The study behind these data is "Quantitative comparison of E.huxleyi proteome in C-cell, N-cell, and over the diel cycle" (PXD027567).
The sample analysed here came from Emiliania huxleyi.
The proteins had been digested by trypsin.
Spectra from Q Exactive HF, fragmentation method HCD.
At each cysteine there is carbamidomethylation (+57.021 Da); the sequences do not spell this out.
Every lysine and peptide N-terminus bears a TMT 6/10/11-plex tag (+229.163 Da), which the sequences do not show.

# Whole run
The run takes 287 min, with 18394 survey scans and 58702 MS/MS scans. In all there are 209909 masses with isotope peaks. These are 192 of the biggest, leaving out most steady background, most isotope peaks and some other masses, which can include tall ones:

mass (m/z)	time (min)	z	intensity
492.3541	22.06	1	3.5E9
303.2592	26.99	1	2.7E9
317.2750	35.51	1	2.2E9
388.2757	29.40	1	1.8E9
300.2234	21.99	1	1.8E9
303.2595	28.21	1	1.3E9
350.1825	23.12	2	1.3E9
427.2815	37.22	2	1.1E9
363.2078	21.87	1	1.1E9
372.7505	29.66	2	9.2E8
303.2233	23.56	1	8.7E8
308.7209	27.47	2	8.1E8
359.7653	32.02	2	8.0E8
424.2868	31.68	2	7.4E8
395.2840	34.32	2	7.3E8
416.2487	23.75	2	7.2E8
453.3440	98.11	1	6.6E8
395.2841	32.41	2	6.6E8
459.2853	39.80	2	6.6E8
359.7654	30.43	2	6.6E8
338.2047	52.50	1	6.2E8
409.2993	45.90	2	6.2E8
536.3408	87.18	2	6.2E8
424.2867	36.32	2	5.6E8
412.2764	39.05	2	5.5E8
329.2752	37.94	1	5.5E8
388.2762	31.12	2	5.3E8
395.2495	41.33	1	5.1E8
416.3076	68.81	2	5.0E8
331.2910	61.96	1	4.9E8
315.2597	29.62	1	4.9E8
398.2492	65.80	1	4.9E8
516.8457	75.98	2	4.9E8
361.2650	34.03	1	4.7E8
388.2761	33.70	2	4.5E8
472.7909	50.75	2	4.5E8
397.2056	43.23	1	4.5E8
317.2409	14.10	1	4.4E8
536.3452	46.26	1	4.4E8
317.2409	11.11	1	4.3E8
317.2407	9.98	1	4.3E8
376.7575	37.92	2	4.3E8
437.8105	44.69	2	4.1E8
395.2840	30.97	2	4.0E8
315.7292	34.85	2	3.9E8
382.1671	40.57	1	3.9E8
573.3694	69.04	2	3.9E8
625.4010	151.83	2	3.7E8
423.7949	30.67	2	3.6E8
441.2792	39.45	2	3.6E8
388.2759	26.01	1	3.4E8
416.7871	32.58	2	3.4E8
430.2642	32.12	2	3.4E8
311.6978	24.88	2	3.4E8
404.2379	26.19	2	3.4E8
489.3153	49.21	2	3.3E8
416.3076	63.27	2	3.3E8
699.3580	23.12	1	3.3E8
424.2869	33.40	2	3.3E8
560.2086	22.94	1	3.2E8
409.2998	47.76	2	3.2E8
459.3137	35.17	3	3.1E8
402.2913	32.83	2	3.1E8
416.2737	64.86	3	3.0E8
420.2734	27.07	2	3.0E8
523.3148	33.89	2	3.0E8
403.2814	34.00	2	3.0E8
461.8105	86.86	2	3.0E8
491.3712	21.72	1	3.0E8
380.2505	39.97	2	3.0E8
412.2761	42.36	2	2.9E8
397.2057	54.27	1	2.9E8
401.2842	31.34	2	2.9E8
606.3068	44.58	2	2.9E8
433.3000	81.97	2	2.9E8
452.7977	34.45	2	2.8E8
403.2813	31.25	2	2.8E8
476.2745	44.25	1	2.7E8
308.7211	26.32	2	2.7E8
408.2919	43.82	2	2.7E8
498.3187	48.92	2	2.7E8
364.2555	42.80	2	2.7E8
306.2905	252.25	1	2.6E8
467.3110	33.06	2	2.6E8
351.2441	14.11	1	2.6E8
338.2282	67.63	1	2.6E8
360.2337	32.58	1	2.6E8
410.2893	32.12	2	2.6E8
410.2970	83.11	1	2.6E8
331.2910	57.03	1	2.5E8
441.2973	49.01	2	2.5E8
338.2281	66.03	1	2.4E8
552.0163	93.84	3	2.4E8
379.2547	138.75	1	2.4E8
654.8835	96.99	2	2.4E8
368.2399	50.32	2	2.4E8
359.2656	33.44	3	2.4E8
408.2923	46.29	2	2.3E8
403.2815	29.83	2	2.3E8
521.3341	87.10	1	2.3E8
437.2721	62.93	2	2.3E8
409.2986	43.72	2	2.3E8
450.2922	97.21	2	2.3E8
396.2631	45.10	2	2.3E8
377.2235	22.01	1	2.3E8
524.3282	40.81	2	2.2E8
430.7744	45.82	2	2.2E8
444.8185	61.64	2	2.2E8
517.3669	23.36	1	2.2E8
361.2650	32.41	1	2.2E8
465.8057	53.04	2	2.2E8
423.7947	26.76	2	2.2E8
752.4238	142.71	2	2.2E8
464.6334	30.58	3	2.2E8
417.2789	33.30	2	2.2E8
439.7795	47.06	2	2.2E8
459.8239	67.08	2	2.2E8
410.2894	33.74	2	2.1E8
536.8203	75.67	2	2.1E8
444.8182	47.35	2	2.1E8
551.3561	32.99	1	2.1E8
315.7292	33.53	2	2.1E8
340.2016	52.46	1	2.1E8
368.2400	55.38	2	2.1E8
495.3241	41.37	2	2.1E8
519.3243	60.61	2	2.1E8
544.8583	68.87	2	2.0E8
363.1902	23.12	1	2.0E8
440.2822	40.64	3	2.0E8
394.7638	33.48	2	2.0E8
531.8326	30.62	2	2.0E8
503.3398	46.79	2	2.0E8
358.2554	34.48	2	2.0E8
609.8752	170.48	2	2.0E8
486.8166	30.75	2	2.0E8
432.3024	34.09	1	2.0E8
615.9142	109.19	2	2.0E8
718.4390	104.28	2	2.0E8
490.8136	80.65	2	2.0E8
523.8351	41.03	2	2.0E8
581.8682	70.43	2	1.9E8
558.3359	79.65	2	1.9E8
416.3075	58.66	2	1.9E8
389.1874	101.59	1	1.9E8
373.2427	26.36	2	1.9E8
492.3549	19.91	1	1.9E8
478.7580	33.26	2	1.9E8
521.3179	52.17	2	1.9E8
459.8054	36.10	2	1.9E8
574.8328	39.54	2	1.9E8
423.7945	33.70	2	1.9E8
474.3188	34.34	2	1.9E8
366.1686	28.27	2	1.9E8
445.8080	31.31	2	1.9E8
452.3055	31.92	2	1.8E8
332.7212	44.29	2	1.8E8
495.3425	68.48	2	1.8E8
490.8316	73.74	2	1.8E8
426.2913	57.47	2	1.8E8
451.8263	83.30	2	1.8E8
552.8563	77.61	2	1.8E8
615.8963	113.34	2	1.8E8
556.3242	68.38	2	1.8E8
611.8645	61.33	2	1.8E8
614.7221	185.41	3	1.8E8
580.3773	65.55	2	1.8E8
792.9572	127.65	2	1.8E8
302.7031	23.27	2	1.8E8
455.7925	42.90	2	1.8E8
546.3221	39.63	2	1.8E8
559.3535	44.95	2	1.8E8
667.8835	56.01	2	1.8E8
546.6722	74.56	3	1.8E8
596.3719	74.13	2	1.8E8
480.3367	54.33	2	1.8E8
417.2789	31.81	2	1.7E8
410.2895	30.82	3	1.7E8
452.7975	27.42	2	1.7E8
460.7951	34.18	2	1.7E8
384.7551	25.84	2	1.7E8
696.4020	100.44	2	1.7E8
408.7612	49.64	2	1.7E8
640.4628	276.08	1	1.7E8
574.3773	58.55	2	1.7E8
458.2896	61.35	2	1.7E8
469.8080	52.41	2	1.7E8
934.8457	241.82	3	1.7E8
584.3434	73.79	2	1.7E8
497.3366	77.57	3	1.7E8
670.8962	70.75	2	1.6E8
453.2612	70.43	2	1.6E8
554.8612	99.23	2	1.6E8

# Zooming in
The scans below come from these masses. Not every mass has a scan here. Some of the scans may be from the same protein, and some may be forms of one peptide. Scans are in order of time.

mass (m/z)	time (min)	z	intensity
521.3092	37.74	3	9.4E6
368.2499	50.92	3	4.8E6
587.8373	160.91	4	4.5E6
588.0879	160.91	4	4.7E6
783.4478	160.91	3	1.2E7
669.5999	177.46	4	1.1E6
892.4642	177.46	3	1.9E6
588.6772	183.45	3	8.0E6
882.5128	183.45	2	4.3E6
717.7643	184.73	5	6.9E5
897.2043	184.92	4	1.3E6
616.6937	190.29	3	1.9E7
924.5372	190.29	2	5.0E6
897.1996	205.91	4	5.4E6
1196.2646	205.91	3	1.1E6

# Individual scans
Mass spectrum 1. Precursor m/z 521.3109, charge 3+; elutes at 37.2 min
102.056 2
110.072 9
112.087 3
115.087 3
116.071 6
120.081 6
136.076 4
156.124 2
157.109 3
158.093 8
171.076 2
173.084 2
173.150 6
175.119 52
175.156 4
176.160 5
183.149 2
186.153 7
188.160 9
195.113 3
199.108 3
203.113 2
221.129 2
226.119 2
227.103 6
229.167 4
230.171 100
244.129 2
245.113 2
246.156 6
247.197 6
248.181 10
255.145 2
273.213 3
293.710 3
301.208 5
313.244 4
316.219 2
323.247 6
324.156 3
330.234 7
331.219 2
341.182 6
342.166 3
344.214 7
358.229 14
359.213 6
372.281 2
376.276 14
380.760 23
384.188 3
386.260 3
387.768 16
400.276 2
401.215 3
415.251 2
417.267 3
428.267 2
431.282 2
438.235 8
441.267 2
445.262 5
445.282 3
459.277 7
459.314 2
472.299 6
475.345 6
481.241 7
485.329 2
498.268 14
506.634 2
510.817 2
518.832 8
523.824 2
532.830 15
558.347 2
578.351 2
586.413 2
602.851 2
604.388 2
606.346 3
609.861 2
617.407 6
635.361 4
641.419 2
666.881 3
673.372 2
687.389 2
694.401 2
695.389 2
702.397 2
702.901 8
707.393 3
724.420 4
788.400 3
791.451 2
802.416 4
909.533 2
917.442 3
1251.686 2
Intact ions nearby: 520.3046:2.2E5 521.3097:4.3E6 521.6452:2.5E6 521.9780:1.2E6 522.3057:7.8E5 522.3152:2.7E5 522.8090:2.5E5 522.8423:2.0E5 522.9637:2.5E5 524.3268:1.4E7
Candidate: QTFTKPPER, 0.99
Protein: Fe/B12 periplasmic-binding domain-containing protein (EMIHUDRAFT_54552, R1EBU0)
Peaks accounted for: 175.119 is y1; 401.215 is y3; 498.268 is y4; 428.267 is y5(2+); 602.851 is y8(2+); 358.229 is b1; 459.277 is b2; 606.346 is b3; 707.393 is b4; 532.830 is b5(2+); 694.401 is b8(2+); 157.109 is y1-18; 158.093 is y1-17; 384.188 is y3-17; 481.241 is y4-17; 441.267 is b2-18; 523.824 is b5-18(2+); 330.234 is a1; 431.282 is a2; 578.351 is a3; 324.156 is PPE internal; 102.056 is immonium E; 112.087 is immonium R-17; 120.081 is immonium F; 230.171 is cleaved tag

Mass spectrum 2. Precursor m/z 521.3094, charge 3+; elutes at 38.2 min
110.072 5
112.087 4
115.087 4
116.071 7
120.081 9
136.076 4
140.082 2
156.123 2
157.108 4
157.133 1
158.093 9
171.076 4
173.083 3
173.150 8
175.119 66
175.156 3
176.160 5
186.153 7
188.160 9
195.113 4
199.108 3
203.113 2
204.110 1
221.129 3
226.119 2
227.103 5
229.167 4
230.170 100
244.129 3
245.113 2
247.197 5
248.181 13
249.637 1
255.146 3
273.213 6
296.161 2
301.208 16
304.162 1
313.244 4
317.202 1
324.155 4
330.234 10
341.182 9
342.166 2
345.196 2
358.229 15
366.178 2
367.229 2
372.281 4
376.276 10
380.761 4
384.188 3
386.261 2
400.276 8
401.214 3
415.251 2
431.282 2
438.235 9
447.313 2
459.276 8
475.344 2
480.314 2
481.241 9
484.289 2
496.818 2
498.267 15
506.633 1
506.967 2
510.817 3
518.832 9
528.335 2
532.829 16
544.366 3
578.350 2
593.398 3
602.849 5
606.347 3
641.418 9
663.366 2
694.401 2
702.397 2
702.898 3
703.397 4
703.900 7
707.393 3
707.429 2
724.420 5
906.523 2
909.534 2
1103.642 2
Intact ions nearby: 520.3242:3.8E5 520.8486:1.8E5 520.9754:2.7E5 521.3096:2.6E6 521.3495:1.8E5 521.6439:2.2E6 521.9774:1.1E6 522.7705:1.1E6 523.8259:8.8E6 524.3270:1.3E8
The same precursor as scan 1. Recurring here: scan 1's b3, b4, b5(2+), b8(2+), y1, y3, y4 and y8(2+).
Candidate: QTFTKPPER, 0.99
Protein: Fe/B12 periplasmic-binding domain-containing protein (EMIHUDRAFT_54552, R1EBU0)
Peaks accounted for: 175.119 is y1; 304.162 is y2; 401.214 is y3; 498.267 is y4; 249.637 is y4(2+); 1103.642 is y7; 602.849 is y8(2+); 358.229 is b1; 459.276 is b2; 606.347 is b3; 707.393 is b4; 532.829 is b5(2+); 694.401 is b8(2+); 157.108 is y1-18; 158.093 is y1-17; 384.188 is y3-17; 481.241 is y4-17; 330.234 is a1; 431.282 is a2; 578.350 is a3; 324.155 is PPE internal; 707.429 is TFTK internal; 112.087 is immonium R-17; 120.081 is immonium F; 230.170 is cleaved tag

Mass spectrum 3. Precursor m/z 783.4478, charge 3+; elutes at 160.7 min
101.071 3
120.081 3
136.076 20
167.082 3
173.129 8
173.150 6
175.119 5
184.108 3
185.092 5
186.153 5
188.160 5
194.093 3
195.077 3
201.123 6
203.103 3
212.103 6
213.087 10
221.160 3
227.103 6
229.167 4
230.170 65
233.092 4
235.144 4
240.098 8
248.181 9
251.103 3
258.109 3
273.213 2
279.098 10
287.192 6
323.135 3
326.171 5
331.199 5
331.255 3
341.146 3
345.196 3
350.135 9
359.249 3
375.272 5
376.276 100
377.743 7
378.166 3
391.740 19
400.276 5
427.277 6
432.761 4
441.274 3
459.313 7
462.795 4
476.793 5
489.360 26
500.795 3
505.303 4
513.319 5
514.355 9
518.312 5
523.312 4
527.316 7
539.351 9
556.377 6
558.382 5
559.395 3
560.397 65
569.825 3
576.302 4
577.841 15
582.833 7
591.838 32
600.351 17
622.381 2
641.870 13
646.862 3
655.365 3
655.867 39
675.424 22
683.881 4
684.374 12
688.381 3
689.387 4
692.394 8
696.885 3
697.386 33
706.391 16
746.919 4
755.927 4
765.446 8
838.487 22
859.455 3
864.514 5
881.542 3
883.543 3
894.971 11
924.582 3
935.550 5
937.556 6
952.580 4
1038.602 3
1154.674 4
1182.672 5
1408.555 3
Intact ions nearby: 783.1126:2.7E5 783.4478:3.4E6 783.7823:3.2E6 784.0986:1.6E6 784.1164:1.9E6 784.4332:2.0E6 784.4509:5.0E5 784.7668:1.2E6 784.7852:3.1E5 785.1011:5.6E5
Candidate: GLRPEVATEQTVYDAIK, 0.99
Protein: Fe/B12 periplasmic-binding domain-containing protein (EMIHUDRAFT_54552, R1EBU0)
Peaks accounted for: 376.276 is y1; 489.360 is y2; 560.397 is y3; 675.424 is y4; 838.487 is y5; 937.556 is y6; 1038.602 is y7; 287.192 is b1; 400.276 is b2; 556.377 is b3; 391.740 is b5(2+); 881.542 is b6; 441.274 is b6(2+); 952.580 is b7; 476.793 is b7(2+); 527.316 is b8(2+); 1182.672 is b9; 591.838 is b9(2+); 655.867 is b10(2+); 706.391 is b11(2+); 755.927 is b12(2+); 894.971 is b14(2+); 359.249 is y1-17; 539.351 is b3-17; 765.446 is b5-17; 864.514 is b6-17; 432.761 is b6-17(2+); 935.550 is b7-17; 518.312 is b8-18(2+); 582.833 is b9-18(2+); 646.862 is b10-18(2+); 697.386 is b11-18(2+); 746.919 is b12-18(2+); 924.582 is a7; 1154.674 is a9; 173.129 is TV-28 internal; 201.123 is TV internal; 227.103 is PE internal; 240.098 is EQ-18 internal; 251.103 is YD-28 internal; 258.109 is EQ internal; 279.098 is YD internal; 326.171 is PEV internal; 350.135 is YDA internal; 378.166 is VYD internal; 101.071 is immonium Q; 136.076 is immonium Y; 230.170 is cleaved tag

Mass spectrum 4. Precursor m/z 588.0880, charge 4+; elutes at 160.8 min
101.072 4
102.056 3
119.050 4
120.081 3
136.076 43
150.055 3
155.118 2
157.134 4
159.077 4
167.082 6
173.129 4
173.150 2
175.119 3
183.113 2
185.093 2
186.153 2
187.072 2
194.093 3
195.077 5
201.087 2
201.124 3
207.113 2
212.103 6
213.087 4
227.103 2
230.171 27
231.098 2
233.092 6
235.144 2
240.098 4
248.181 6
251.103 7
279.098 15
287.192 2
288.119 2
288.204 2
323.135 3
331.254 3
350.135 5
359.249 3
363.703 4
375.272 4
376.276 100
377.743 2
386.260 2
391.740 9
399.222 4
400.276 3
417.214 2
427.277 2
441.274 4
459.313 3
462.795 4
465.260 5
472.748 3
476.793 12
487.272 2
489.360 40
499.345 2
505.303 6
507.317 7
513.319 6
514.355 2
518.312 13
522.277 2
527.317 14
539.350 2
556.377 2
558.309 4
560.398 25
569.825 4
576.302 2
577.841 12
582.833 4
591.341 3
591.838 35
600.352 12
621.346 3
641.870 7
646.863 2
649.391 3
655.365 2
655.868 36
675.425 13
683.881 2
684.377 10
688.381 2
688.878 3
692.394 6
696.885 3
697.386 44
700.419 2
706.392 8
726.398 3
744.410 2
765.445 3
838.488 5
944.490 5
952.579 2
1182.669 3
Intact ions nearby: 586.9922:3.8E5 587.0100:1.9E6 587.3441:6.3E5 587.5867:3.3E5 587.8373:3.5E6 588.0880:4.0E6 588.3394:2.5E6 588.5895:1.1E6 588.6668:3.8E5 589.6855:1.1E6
Candidate: GLRPEVATEQTVYDAIK with an M+1 precursor, 0.99
Protein: Fe/B12 periplasmic-binding domain-containing protein (EMIHUDRAFT_54552, R1EBU0)
Peaks accounted for: 376.276 is y1; 489.360 is y2; 560.398 is y3; 675.425 is y4; 838.488 is y5; 287.192 is b1; 400.276 is b2; 556.377 is b3; 391.740 is b5(2+); 441.274 is b6(2+); 952.579 is b7; 476.793 is b7(2+); 527.317 is b8(2+); 1182.669 is b9; 591.838 is b9(2+); 655.868 is b10(2+); 706.392 is b11(2+); 359.249 is y1-17; 539.350 is b3-17; 765.445 is b5-17; 518.312 is b8-18(2+); 582.833 is b9-18(2+); 646.863 is b10-18(2+); 697.386 is b11-18(2+); 159.077 is DA-28 internal; 173.129 is TV-28 internal; 183.113 is TV-18 internal; 187.072 is DA internal; 201.124 is TV internal; 213.087 is TE-18 internal; 227.103 is PE internal; 231.098 is TE internal; 251.103 is YD-28 internal; 279.098 is YD internal; 350.135 is YDA internal; 101.072 is immonium Q; 102.056 is immonium E; 136.076 is immonium Y; 230.171 is cleaved tag

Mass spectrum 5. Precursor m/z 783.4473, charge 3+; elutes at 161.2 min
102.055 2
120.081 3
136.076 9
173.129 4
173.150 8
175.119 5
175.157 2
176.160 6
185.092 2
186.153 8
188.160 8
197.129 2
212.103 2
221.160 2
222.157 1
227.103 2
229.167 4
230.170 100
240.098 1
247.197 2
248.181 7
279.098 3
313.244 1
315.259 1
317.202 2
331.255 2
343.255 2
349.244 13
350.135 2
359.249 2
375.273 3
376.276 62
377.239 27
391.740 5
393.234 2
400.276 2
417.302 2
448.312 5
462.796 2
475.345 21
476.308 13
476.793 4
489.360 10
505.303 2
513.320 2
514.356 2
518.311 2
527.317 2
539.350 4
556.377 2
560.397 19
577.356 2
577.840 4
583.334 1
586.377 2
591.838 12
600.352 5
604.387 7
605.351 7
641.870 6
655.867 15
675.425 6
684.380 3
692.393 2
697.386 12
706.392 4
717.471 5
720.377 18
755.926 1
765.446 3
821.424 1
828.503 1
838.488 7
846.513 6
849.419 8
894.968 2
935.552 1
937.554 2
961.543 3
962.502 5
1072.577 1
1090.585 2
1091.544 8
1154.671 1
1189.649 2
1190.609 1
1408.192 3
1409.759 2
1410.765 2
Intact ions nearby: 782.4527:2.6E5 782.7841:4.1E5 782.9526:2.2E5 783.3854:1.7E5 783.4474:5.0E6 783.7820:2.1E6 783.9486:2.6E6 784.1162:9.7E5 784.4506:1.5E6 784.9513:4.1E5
Same precursor as scan 3. Recurring here: that scan's b12(2+), b14(2+), y1, y2, y3, y4, y5 and y6.
Candidate: GLRPEVATEQTVYDAIK, 0.99
Protein: Fe/B12 periplasmic-binding domain-containing protein (EMIHUDRAFT_54552, R1EBU0)
Peaks accounted for: 376.276 is y1; 489.360 is y2; 560.397 is y3; 675.425 is y4; 838.488 is y5; 937.554 is y6; 400.276 is b2; 556.377 is b3; 391.740 is b5(2+); 476.793 is b7(2+); 527.317 is b8(2+); 591.838 is b9(2+); 655.867 is b10(2+); 706.392 is b11(2+); 755.926 is b12(2+); 894.968 is b14(2+); 359.249 is y1-17; 539.350 is b3-17; 765.446 is b5-17; 935.552 is b7-17; 518.311 is b8-18(2+); 697.386 is b11-18(2+); 350.135 is YDA internal; 102.055 is immonium E; 136.076 is immonium Y; 230.170 is cleaved tag
Probably co-isolated: FVEDELEVK, 2+, precursor 783.45. Ions: 475.345 is y2; 476.308 is b2; 604.387 is y3; 605.351 is b3; 717.471 is y4; 720.377 is b4; 846.513 is y5; 849.419 is b5; 961.543 is y6; 962.502 is b6; 1090.585 is y7; 1091.544 is b7; 1189.649 is y8; 1190.609 is b8

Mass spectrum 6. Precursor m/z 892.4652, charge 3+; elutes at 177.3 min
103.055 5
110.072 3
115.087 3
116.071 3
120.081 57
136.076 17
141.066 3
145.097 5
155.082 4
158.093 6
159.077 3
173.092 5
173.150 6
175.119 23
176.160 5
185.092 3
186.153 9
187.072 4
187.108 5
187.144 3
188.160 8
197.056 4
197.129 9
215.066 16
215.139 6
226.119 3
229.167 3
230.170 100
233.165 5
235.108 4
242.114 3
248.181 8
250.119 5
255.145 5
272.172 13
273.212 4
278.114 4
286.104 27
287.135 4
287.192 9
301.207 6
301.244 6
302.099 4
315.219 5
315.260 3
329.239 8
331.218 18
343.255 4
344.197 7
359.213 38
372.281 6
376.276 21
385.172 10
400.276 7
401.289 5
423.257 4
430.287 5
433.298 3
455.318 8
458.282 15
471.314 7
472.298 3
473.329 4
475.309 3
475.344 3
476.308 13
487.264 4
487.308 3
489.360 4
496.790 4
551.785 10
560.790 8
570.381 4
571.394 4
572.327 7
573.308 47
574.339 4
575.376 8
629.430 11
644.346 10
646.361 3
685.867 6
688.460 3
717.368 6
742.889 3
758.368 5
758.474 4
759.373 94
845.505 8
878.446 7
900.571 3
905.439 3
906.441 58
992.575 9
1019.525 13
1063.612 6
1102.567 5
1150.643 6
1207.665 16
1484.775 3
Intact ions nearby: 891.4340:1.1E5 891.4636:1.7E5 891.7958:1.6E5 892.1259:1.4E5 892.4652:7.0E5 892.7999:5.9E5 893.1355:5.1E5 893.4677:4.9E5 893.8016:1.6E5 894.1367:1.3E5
Candidate: EVDADFITANYGSAFSEKPR, 0.99
Protein: Fe/B12 periplasmic-binding domain-containing protein (EMIHUDRAFT_54552, R1EBU0)
Peaks accounted for: 175.119 is y1; 272.172 is y2; 629.430 is y3; 315.219 is y3(2+); 758.474 is y4; 845.505 is y5; 423.257 is y5(2+); 992.575 is y6; 496.790 is y6(2+); 1063.612 is y7; 1150.643 is y8; 1207.665 is y9; 685.867 is y10(2+); 1484.775 is y11; 742.889 is y11(2+); 359.213 is b1; 458.282 is b2; 573.308 is b3; 644.346 is b4; 759.373 is b5; 906.441 is b6; 1019.525 is b7; 158.093 is y1-17; 255.145 is y2-17; 1102.567 is b8-18; 331.218 is a1; 430.287 is a2; 878.446 is a6; 141.066 is SA-18 internal; 145.097 is TA-28 internal; 155.082 is TA-18 internal; 159.077 is SA internal; 173.092 is TA internal; 187.072 is DA internal; 187.144 is IT-28 internal; 197.129 is IT-18 internal; 215.139 is IT internal; 235.108 is FS internal; 250.119 is NY-28 internal; 278.114 is NY internal; 287.135 is TAN internal; 302.099 is DAD internal; 455.318 is KP internal; 487.308 is EK internal; 574.339 is SEK internal; 120.081 is immonium F; 136.076 is immonium Y; 230.170 is cleaved tag

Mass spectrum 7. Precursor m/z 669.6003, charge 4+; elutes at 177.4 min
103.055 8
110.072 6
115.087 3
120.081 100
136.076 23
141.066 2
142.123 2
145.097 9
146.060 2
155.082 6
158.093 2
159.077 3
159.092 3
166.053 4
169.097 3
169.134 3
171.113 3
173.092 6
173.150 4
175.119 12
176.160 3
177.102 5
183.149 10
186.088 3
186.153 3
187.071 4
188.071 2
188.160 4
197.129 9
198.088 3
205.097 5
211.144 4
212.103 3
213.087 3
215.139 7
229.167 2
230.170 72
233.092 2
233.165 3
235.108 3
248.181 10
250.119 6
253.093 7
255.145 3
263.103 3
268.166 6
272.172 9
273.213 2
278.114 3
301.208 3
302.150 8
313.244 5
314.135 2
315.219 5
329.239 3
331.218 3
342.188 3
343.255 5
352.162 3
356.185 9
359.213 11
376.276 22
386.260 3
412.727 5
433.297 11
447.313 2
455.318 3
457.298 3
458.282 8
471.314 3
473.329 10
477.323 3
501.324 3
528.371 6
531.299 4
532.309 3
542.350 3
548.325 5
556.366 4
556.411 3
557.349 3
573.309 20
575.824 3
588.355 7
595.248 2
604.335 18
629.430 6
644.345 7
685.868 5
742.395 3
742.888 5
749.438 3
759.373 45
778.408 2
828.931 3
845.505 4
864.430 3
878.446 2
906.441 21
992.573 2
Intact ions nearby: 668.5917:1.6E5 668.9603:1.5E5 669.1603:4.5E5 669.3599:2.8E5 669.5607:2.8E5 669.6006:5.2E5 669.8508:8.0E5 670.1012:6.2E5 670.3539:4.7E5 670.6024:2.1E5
The same neutral mass as scan 6, at another charge and at about the same time. Shared peaks include scan 6's y1, y2, y3, y3(2+), y5, y6, y10(2+) and y11(2+).
Candidate: EVDADFITANYGSAFSEKPR, 0.99
Protein: Fe/B12 periplasmic-binding domain-containing protein (EMIHUDRAFT_54552, R1EBU0)
Peaks accounted for: 175.119 is y1; 272.172 is y2; 629.430 is y3; 315.219 is y3(2+); 845.505 is y5; 992.573 is y6; 532.309 is y7(2+); 575.824 is y8(2+); 604.335 is y9(2+); 685.868 is y10(2+); 742.888 is y11(2+); 778.408 is y12(2+); 828.931 is y13(2+); 359.213 is b1; 458.282 is b2; 573.309 is b3; 644.345 is b4; 759.373 is b5; 906.441 is b6; 158.093 is y1-17; 255.145 is y2-17; 331.218 is a1; 878.446 is a6; 141.066 is SA-18 internal; 145.097 is TA-28 internal; 155.082 is TA-18 internal; 159.077 is SA internal; 173.092 is TA internal; 186.088 is AN internal; 187.071 is DA internal; 197.129 is IT-18 internal; 215.139 is IT internal; 235.108 is FS internal; 250.119 is NY-28 internal; 263.103 is DF internal; 278.114 is NY internal; 455.318 is KP internal; 120.081 is immonium F; 136.076 is immonium Y; 230.170 is cleaved tag

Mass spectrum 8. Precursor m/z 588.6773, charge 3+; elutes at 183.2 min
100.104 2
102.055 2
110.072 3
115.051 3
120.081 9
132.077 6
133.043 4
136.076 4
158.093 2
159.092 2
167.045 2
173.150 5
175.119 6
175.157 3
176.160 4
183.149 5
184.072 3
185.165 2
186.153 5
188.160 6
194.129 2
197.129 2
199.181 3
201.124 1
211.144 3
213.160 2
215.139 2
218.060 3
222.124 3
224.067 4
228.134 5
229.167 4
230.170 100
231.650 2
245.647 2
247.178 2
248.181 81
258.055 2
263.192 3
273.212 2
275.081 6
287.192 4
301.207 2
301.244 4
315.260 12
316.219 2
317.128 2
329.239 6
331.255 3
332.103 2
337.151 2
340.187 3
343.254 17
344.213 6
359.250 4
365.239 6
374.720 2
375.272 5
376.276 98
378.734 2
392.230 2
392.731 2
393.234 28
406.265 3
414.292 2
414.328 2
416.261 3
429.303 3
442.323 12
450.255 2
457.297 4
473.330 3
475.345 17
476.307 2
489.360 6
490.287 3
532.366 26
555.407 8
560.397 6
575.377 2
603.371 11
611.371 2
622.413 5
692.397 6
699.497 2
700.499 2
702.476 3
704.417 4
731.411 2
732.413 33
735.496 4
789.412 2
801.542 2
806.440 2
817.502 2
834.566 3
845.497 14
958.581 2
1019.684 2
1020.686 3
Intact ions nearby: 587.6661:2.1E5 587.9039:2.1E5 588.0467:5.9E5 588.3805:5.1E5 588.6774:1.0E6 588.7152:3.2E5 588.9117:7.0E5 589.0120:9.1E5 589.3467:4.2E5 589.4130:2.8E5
Candidate: YPLEIINCGVK, 0.99
Protein: Fe/B12 periplasmic-binding domain-containing protein (EMIHUDRAFT_54552, R1EBU0)
Peaks accounted for: 376.276 is y1; 475.345 is y2; 532.366 is y3; 692.397 is y4; 806.440 is y5; 393.234 is b1; 490.287 is b2; 603.371 is b3; 732.413 is b4; 845.497 is b5; 958.581 is b6; 359.250 is y1-17; 789.412 is y5-17; 365.239 is a1; 575.377 is a3; 704.417 is a4; 817.502 is a5; 317.128 is CGV internal; 332.103 is NCG internal; 340.187 is PLE internal; 102.055 is immonium E; 133.043 is immonium C(cam); 136.076 is immonium Y; 230.170 is cleaved tag

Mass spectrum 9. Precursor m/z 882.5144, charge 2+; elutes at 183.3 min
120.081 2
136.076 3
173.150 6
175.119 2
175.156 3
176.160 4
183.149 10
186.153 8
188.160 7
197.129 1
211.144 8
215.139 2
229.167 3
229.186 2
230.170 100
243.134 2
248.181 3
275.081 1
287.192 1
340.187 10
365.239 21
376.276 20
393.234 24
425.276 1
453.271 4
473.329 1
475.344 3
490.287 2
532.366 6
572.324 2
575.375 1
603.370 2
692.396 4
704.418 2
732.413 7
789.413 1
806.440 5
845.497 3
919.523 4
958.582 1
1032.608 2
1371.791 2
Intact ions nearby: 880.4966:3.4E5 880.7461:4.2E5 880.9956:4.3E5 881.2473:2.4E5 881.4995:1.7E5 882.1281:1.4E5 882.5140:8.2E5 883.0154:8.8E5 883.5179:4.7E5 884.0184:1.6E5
Same neutral mass as scan 8, in a different charge state and at about the same time. Shared peaks include scan 8's b4, b5, b6, y1, y2, y3, y4 and y5.
Candidate: YPLEIINCGVK, 0.99
Protein: Fe/B12 periplasmic-binding domain-containing protein (EMIHUDRAFT_54552, R1EBU0)
Peaks accounted for: 376.276 is y1; 475.344 is y2; 532.366 is y3; 692.396 is y4; 806.440 is y5; 919.523 is y6; 1032.608 is y7; 1371.791 is y10; 393.234 is b1; 490.287 is b2; 603.370 is b3; 732.413 is b4; 845.497 is b5; 958.582 is b6; 789.413 is y5-17; 572.324 is y8-18(2+); 365.239 is a1; 575.375 is a3; 704.418 is a4; 340.187 is PLE internal; 453.271 is PLEI internal; 136.076 is immonium Y; 230.170 is cleaved tag

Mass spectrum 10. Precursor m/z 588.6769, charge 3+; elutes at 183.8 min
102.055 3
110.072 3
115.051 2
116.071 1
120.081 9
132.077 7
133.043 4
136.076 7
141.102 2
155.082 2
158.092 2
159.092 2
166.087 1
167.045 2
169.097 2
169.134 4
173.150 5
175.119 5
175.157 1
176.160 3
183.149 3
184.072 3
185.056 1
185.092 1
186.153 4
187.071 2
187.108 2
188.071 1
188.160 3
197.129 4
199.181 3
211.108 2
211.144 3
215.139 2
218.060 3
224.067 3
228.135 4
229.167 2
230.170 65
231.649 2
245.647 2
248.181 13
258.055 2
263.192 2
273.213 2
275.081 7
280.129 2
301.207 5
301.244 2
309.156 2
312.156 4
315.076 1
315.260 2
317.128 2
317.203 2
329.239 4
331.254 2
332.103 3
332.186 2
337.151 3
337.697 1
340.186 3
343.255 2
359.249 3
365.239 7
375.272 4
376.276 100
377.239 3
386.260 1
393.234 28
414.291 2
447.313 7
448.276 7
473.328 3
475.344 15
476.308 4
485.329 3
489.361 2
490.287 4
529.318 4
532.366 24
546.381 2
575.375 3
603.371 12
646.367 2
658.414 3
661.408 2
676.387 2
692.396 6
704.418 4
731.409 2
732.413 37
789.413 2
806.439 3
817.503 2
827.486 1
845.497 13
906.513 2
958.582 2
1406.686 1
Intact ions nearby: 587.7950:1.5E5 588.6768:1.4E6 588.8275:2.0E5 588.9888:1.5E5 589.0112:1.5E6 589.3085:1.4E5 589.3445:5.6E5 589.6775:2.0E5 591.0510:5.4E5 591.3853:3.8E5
Same precursor as scan 8. The peaks in common include that scan's b4, b5, b6, y1, y2, y3, y4 and y5.
Candidate: YPLEIINCGVK, 0.99
Protein: Fe/B12 periplasmic-binding domain-containing protein (EMIHUDRAFT_54552, R1EBU0)
Peaks accounted for: 376.276 is y1; 475.344 is y2; 532.366 is y3; 692.396 is y4; 806.439 is y5; 393.234 is b1; 490.287 is b2; 603.371 is b3; 732.413 is b4; 845.497 is b5; 958.582 is b6; 359.249 is y1-17; 789.413 is y5-17; 827.486 is b5-18; 365.239 is a1; 575.375 is a3; 704.418 is a4; 817.503 is a5; 183.149 is PL-28 internal; 211.144 is PL internal; 218.060 is CG internal; 228.135 is IN internal; 275.081 is NC internal; 317.128 is CGV internal; 332.103 is NCG internal; 340.186 is PLE internal; 102.055 is immonium E; 133.043 is immonium C(cam); 136.076 is immonium Y; 230.170 is cleaved tag

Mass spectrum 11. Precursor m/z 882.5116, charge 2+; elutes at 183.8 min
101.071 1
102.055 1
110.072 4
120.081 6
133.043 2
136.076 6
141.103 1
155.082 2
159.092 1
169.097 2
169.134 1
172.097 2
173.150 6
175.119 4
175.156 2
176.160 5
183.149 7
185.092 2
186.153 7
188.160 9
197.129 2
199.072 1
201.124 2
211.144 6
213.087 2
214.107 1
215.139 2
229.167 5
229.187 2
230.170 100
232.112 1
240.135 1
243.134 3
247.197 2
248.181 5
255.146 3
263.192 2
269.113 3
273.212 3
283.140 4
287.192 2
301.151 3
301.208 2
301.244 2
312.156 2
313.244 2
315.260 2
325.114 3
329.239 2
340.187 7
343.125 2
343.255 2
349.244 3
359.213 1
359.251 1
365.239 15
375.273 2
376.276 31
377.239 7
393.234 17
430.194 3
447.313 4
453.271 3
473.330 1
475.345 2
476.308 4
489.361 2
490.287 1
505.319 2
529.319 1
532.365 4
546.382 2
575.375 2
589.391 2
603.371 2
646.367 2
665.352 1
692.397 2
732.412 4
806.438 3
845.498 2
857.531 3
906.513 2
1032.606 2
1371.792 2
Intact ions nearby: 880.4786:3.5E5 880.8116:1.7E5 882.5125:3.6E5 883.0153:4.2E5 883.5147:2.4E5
Same neutral mass as scan 10, in a different charge state and at about the same time. Shared peaks include that scan's b3, b4, b5, y1, y2, y3, y4 and y5.
Candidate: YPLEIINCGVK, 0.99
Protein: Fe/B12 periplasmic-binding domain-containing protein (EMIHUDRAFT_54552, R1EBU0)
Peaks accounted for: 376.276 is y1; 475.345 is y2; 532.365 is y3; 692.397 is y4; 806.438 is y5; 1032.606 is y7; 1371.792 is y10; 393.234 is b1; 490.287 is b2; 603.371 is b3; 732.412 is b4; 845.498 is b5; 359.251 is y1-17; 365.239 is a1; 575.375 is a3; 340.187 is PLE internal; 453.271 is PLEI internal; 102.055 is immonium E; 133.043 is immonium C(cam); 136.076 is immonium Y; 230.170 is cleaved tag

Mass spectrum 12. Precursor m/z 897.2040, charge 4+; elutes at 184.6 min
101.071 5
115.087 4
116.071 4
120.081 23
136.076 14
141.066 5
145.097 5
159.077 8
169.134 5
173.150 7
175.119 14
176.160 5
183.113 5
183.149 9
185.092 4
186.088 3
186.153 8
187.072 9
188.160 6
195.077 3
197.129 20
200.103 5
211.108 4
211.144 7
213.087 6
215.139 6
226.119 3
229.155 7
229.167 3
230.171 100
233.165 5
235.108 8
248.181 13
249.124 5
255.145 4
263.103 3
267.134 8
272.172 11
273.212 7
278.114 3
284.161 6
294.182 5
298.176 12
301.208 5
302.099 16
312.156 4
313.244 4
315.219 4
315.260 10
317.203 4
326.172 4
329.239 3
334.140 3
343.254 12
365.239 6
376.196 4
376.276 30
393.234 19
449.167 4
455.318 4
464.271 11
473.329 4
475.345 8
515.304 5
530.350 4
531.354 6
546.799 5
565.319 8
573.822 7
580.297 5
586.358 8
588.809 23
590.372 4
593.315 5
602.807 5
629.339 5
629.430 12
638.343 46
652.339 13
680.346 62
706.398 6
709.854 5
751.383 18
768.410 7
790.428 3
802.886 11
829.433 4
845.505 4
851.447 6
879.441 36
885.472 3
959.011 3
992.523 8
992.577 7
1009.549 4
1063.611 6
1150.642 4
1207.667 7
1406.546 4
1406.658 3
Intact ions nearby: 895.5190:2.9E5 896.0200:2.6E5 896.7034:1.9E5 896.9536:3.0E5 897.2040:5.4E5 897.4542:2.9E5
Candidate: YATDAQLM[Oxidation]EVDADFITANYGSAFSEKPR with an M+1 precursor, 0.90
Protein: Fe/B12 periplasmic-binding domain-containing protein (EMIHUDRAFT_54552, R1EBU0)
Peaks accounted for: 175.119 is y1; 272.172 is y2; 629.430 is y3; 315.219 is y3(2+); 845.505 is y5; 992.577 is y6; 1063.611 is y7; 1150.642 is y8; 1207.667 is y9; 885.472 is y14(2+); 959.011 is y15(2+); 393.234 is b1; 464.271 is b2; 565.319 is b3; 680.346 is b4; 751.383 is b5; 879.441 is b6; 992.523 is b7; 255.145 is y2-17; 365.239 is a1; 851.447 is a6; 302.099 is DAD internal; 334.140 is ADF internal; 449.167 is DADF internal; 101.071 is immonium Q; 120.081 is immonium F; 136.076 is immonium Y; 230.171 is cleaved tag

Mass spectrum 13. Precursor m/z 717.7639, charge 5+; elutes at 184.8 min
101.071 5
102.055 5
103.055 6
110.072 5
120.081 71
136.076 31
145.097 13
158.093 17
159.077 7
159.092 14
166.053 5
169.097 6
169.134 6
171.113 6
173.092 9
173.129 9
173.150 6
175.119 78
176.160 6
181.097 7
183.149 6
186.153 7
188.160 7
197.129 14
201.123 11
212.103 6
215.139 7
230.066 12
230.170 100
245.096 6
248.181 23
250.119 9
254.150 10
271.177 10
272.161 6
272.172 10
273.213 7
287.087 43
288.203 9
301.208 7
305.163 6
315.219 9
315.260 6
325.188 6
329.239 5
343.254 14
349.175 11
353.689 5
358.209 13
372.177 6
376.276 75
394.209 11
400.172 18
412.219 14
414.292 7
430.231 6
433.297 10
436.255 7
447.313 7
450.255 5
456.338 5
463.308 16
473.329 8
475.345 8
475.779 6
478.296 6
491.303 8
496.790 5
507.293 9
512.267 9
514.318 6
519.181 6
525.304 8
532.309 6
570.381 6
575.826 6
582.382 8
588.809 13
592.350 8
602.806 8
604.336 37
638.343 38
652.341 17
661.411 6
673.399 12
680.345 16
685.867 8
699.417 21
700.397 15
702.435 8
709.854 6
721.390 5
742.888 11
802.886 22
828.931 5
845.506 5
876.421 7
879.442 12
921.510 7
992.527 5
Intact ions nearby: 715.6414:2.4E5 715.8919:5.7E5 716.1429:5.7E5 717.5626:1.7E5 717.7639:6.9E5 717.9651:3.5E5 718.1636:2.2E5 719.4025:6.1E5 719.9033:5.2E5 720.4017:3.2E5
Against scan 6, this peptide measures about 909.41 Da heavier. Recurring here: that scan's y1, y2, y3(2+), y5, y6(2+), y10(2+) and y11(2+).
Candidate: YATDAQLM[Oxidation]EVDADFITANYGSAFSEKPR, 0.90
Protein: Fe/B12 periplasmic-binding domain-containing protein (EMIHUDRAFT_54552, R1EBU0)
Peaks accounted for: 175.119 is y1; 272.172 is y2; 315.219 is y3(2+); 845.506 is y5; 496.790 is y6(2+); 532.309 is y7(2+); 575.826 is y8(2+); 604.336 is y9(2+); 685.867 is y10(2+); 742.888 is y11(2+); 828.931 is y13(2+); 680.345 is b4; 879.442 is b6; 992.527 is b7; 158.093 is y1-17; 101.071 is immonium Q; 102.055 is immonium E; 120.081 is immonium F; 136.076 is immonium Y; 230.170 is cleaved tag

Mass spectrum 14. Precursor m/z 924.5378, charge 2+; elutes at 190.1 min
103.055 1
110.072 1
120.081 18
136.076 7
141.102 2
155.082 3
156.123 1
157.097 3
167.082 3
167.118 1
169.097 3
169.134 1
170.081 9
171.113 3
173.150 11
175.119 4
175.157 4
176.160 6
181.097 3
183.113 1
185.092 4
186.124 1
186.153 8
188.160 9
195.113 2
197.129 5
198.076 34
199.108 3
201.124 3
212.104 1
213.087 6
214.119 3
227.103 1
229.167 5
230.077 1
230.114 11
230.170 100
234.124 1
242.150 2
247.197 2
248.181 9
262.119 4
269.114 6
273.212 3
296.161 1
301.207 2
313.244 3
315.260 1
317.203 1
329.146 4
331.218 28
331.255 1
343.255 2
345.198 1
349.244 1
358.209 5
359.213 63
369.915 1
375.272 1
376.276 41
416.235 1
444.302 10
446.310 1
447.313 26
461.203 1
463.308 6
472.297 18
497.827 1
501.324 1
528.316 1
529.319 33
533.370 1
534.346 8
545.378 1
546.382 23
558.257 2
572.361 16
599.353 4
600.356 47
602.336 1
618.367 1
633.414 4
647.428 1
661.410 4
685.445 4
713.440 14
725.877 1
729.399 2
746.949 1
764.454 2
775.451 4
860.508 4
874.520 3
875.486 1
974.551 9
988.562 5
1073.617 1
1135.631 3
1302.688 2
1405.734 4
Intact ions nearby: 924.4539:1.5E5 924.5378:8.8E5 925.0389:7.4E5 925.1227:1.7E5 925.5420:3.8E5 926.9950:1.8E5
Candidate: EIGAIFNVNDVAK, 0.99
Protein: Fe/B12 periplasmic-binding domain-containing protein (EMIHUDRAFT_54552, R1EBU0)
Peaks accounted for: 376.276 is y1; 447.313 is y2; 546.382 is y3; 661.410 is y4; 775.451 is y5; 874.520 is y6; 988.562 is y7; 1135.631 is y8; 359.213 is b1; 472.297 is b2; 529.319 is b3; 600.356 is b4; 713.440 is b5; 860.508 is b6; 974.551 is b7; 1073.617 is b8; 1302.688 is b10; 331.218 is a1; 444.302 is a2; 501.324 is a3; 572.361 is a4; 685.445 is a5; 171.113 is IG internal; 186.124 is NV-28 internal; 214.119 is NV internal; 230.077 is ND internal; 234.124 is FN-28 internal; 242.150 is IGA internal; 262.119 is FN internal; 329.146 is VND internal; 120.081 is immonium F; 230.170 is cleaved tag

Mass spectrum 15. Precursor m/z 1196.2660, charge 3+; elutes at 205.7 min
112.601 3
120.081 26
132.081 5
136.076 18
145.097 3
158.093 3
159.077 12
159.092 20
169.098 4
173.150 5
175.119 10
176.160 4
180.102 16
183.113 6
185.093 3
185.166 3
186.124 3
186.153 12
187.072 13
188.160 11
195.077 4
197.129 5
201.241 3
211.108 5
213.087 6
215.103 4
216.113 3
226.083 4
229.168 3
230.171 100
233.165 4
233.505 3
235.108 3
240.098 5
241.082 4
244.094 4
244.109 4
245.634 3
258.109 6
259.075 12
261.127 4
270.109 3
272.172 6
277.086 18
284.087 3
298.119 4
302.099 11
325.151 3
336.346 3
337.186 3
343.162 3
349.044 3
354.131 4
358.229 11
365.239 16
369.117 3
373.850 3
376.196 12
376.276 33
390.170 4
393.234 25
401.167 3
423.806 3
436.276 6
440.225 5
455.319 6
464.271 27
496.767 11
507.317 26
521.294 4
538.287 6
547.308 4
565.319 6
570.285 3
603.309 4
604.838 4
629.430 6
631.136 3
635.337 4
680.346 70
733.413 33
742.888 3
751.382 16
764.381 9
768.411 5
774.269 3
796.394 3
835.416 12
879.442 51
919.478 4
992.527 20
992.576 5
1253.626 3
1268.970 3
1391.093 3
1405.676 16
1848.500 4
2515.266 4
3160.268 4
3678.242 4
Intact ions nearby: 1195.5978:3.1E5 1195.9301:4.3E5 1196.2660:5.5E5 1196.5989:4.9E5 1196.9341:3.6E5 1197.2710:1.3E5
Candidate: YATDAQLM[Oxidation]EVDADFITANYGSAFSEKPR with an M+2 precursor, 0.90
Protein: Fe/B12 periplasmic-binding domain-containing protein (EMIHUDRAFT_54552, R1EBU0)
Peaks accounted for: 175.119 is y1; 272.172 is y2; 629.430 is y3; 992.576 is y6; 742.888 is y11(2+); 393.234 is b1; 464.271 is b2; 565.319 is b3; 680.346 is b4; 751.382 is b5; 879.442 is b6; 992.527 is b7; 158.093 is y1-17; 547.308 is b3-18; 365.239 is a1; 436.276 is a2; 302.099 is DAD internal; 390.170 is LM[Oxidation]E internal; 401.167 is VDAD internal; 120.081 is immonium F; 136.076 is immonium Y; 230.171 is cleaved tag

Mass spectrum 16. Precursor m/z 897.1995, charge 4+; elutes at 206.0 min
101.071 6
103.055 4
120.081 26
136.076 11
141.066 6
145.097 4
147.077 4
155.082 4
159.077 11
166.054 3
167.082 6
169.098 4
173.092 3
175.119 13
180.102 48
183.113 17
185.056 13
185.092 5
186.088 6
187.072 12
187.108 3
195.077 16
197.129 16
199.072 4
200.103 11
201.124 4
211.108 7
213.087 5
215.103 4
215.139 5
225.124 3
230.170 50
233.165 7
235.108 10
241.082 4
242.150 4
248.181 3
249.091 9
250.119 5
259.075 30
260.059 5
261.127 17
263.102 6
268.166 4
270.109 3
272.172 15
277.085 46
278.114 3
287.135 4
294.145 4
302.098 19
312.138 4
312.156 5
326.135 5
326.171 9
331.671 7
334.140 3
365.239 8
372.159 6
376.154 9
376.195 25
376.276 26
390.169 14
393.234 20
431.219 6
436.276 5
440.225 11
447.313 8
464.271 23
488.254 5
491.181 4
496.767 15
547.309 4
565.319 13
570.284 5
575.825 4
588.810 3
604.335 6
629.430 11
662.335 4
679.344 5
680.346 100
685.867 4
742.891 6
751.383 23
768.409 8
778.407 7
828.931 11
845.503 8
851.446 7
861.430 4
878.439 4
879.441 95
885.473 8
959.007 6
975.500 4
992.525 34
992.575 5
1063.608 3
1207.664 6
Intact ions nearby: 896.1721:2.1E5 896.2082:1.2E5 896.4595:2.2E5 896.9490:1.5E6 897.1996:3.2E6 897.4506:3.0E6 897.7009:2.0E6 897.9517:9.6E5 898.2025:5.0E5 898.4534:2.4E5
Candidate: YATDAQLM[Oxidation]EVDADFITANYGSAFSEKPR with an M+1 precursor, 0.99
Protein: Fe/B12 periplasmic-binding domain-containing protein (EMIHUDRAFT_54552, R1EBU0)
Peaks accounted for: 175.119 is y1; 272.172 is y2; 629.430 is y3; 845.503 is y5; 992.575 is y6; 1063.608 is y7; 575.825 is y8(2+); 1207.664 is y9; 604.335 is y9(2+); 685.867 is y10(2+); 742.891 is y11(2+); 778.407 is y12(2+); 828.931 is y13(2+); 885.473 is y14(2+); 959.007 is y15(2+); 393.234 is b1; 464.271 is b2; 565.319 is b3; 680.346 is b4; 751.383 is b5; 879.441 is b6; 992.525 is b7; 547.309 is b3-18; 662.335 is b4-18; 861.430 is b6-18; 975.500 is b7-17; 365.239 is a1; 436.276 is a2; 851.446 is a6; 141.066 is SA-18 internal; 145.097 is AT-28 internal; 155.082 is AT-18 internal; 159.077 is SA internal; 173.092 is AT internal; 186.088 is AN internal; 187.072 is DA internal; 187.108 is VD-28 internal; 197.129 is IT-18 internal; 200.103 is AQ internal; 215.103 is VD internal; 215.139 is IT internal; 235.108 is FS internal; 242.150 is QL internal; 249.091 is M[Oxidation]E-28 internal; 250.119 is NY-28 internal; 259.075 is M[Oxidation]E-18 internal; 261.127 is LM[Oxidation] internal; 263.102 is DF internal; 277.085 is M[Oxidation]E internal; 278.114 is NY internal; 287.135 is TAN internal; 302.098 is DAD internal; 334.140 is ADF internal; 372.159 is LM[Oxidation]E-18 internal; 376.154 is M[Oxidation]EV internal; 390.169 is LM[Oxidation]E internal; 491.181 is M[Oxidation]EVD internal; 101.071 is immonium Q; 120.081 is immonium F; 136.076 is immonium Y; 230.170 is cleaved tag

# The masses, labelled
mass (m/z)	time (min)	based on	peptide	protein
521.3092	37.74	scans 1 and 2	QTFTKPPER	Fe/B12 periplasmic-binding domain-containing protein (R1EBU0)
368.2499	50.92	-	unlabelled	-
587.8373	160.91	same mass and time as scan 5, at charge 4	GLRPEVATEQTVYDAIK	Fe/B12 periplasmic-binding domain-containing protein (R1EBU0)
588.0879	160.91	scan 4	GLRPEVATEQTVYDAIK with an M+1 precursor	Fe/B12 periplasmic-binding domain-containing protein (R1EBU0)
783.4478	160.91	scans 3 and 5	GLRPEVATEQTVYDAIK	Fe/B12 periplasmic-binding domain-containing protein (R1EBU0)
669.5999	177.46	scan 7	EVDADFITANYGSAFSEKPR	Fe/B12 periplasmic-binding domain-containing protein (R1EBU0)
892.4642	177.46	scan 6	EVDADFITANYGSAFSEKPR	Fe/B12 periplasmic-binding domain-containing protein (R1EBU0)
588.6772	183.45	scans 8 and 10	YPLEIINCGVK	Fe/B12 periplasmic-binding domain-containing protein (R1EBU0)
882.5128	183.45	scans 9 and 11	YPLEIINCGVK	Fe/B12 periplasmic-binding domain-containing protein (R1EBU0)
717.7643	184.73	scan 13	YATDAQLM[Oxidation]EVDADFITANYGSAFSEKPR	Fe/B12 periplasmic-binding domain-containing protein (R1EBU0)
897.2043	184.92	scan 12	YATDAQLM[Oxidation]EVDADFITANYGSAFSEKPR with an M+1 precursor	Fe/B12 periplasmic-binding domain-containing protein (R1EBU0)
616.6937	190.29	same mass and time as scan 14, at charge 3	EIGAIFNVNDVAK	Fe/B12 periplasmic-binding domain-containing protein (R1EBU0)
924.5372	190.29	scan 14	EIGAIFNVNDVAK	Fe/B12 periplasmic-binding domain-containing protein (R1EBU0)
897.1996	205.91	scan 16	YATDAQLM[Oxidation]EVDADFITANYGSAFSEKPR with an M+1 precursor	Fe/B12 periplasmic-binding domain-containing protein (R1EBU0)
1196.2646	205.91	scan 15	YATDAQLM[Oxidation]EVDADFITANYGSAFSEKPR with an M+2 precursor	Fe/B12 periplasmic-binding domain-containing protein (R1EBU0)

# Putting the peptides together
- Scans 1, 2, 3, 4, 5, 6, 7, 8, 9, 10, 11, 12, 13, 14, 15 and 16: 6 peptides of Fe/B12 periplasmic-binding domain-containing protein (EMIHUDRAFT_54552, R1EBU0). These scans cover residues 11-30, 79-106 and 133-162 of its 302 residues.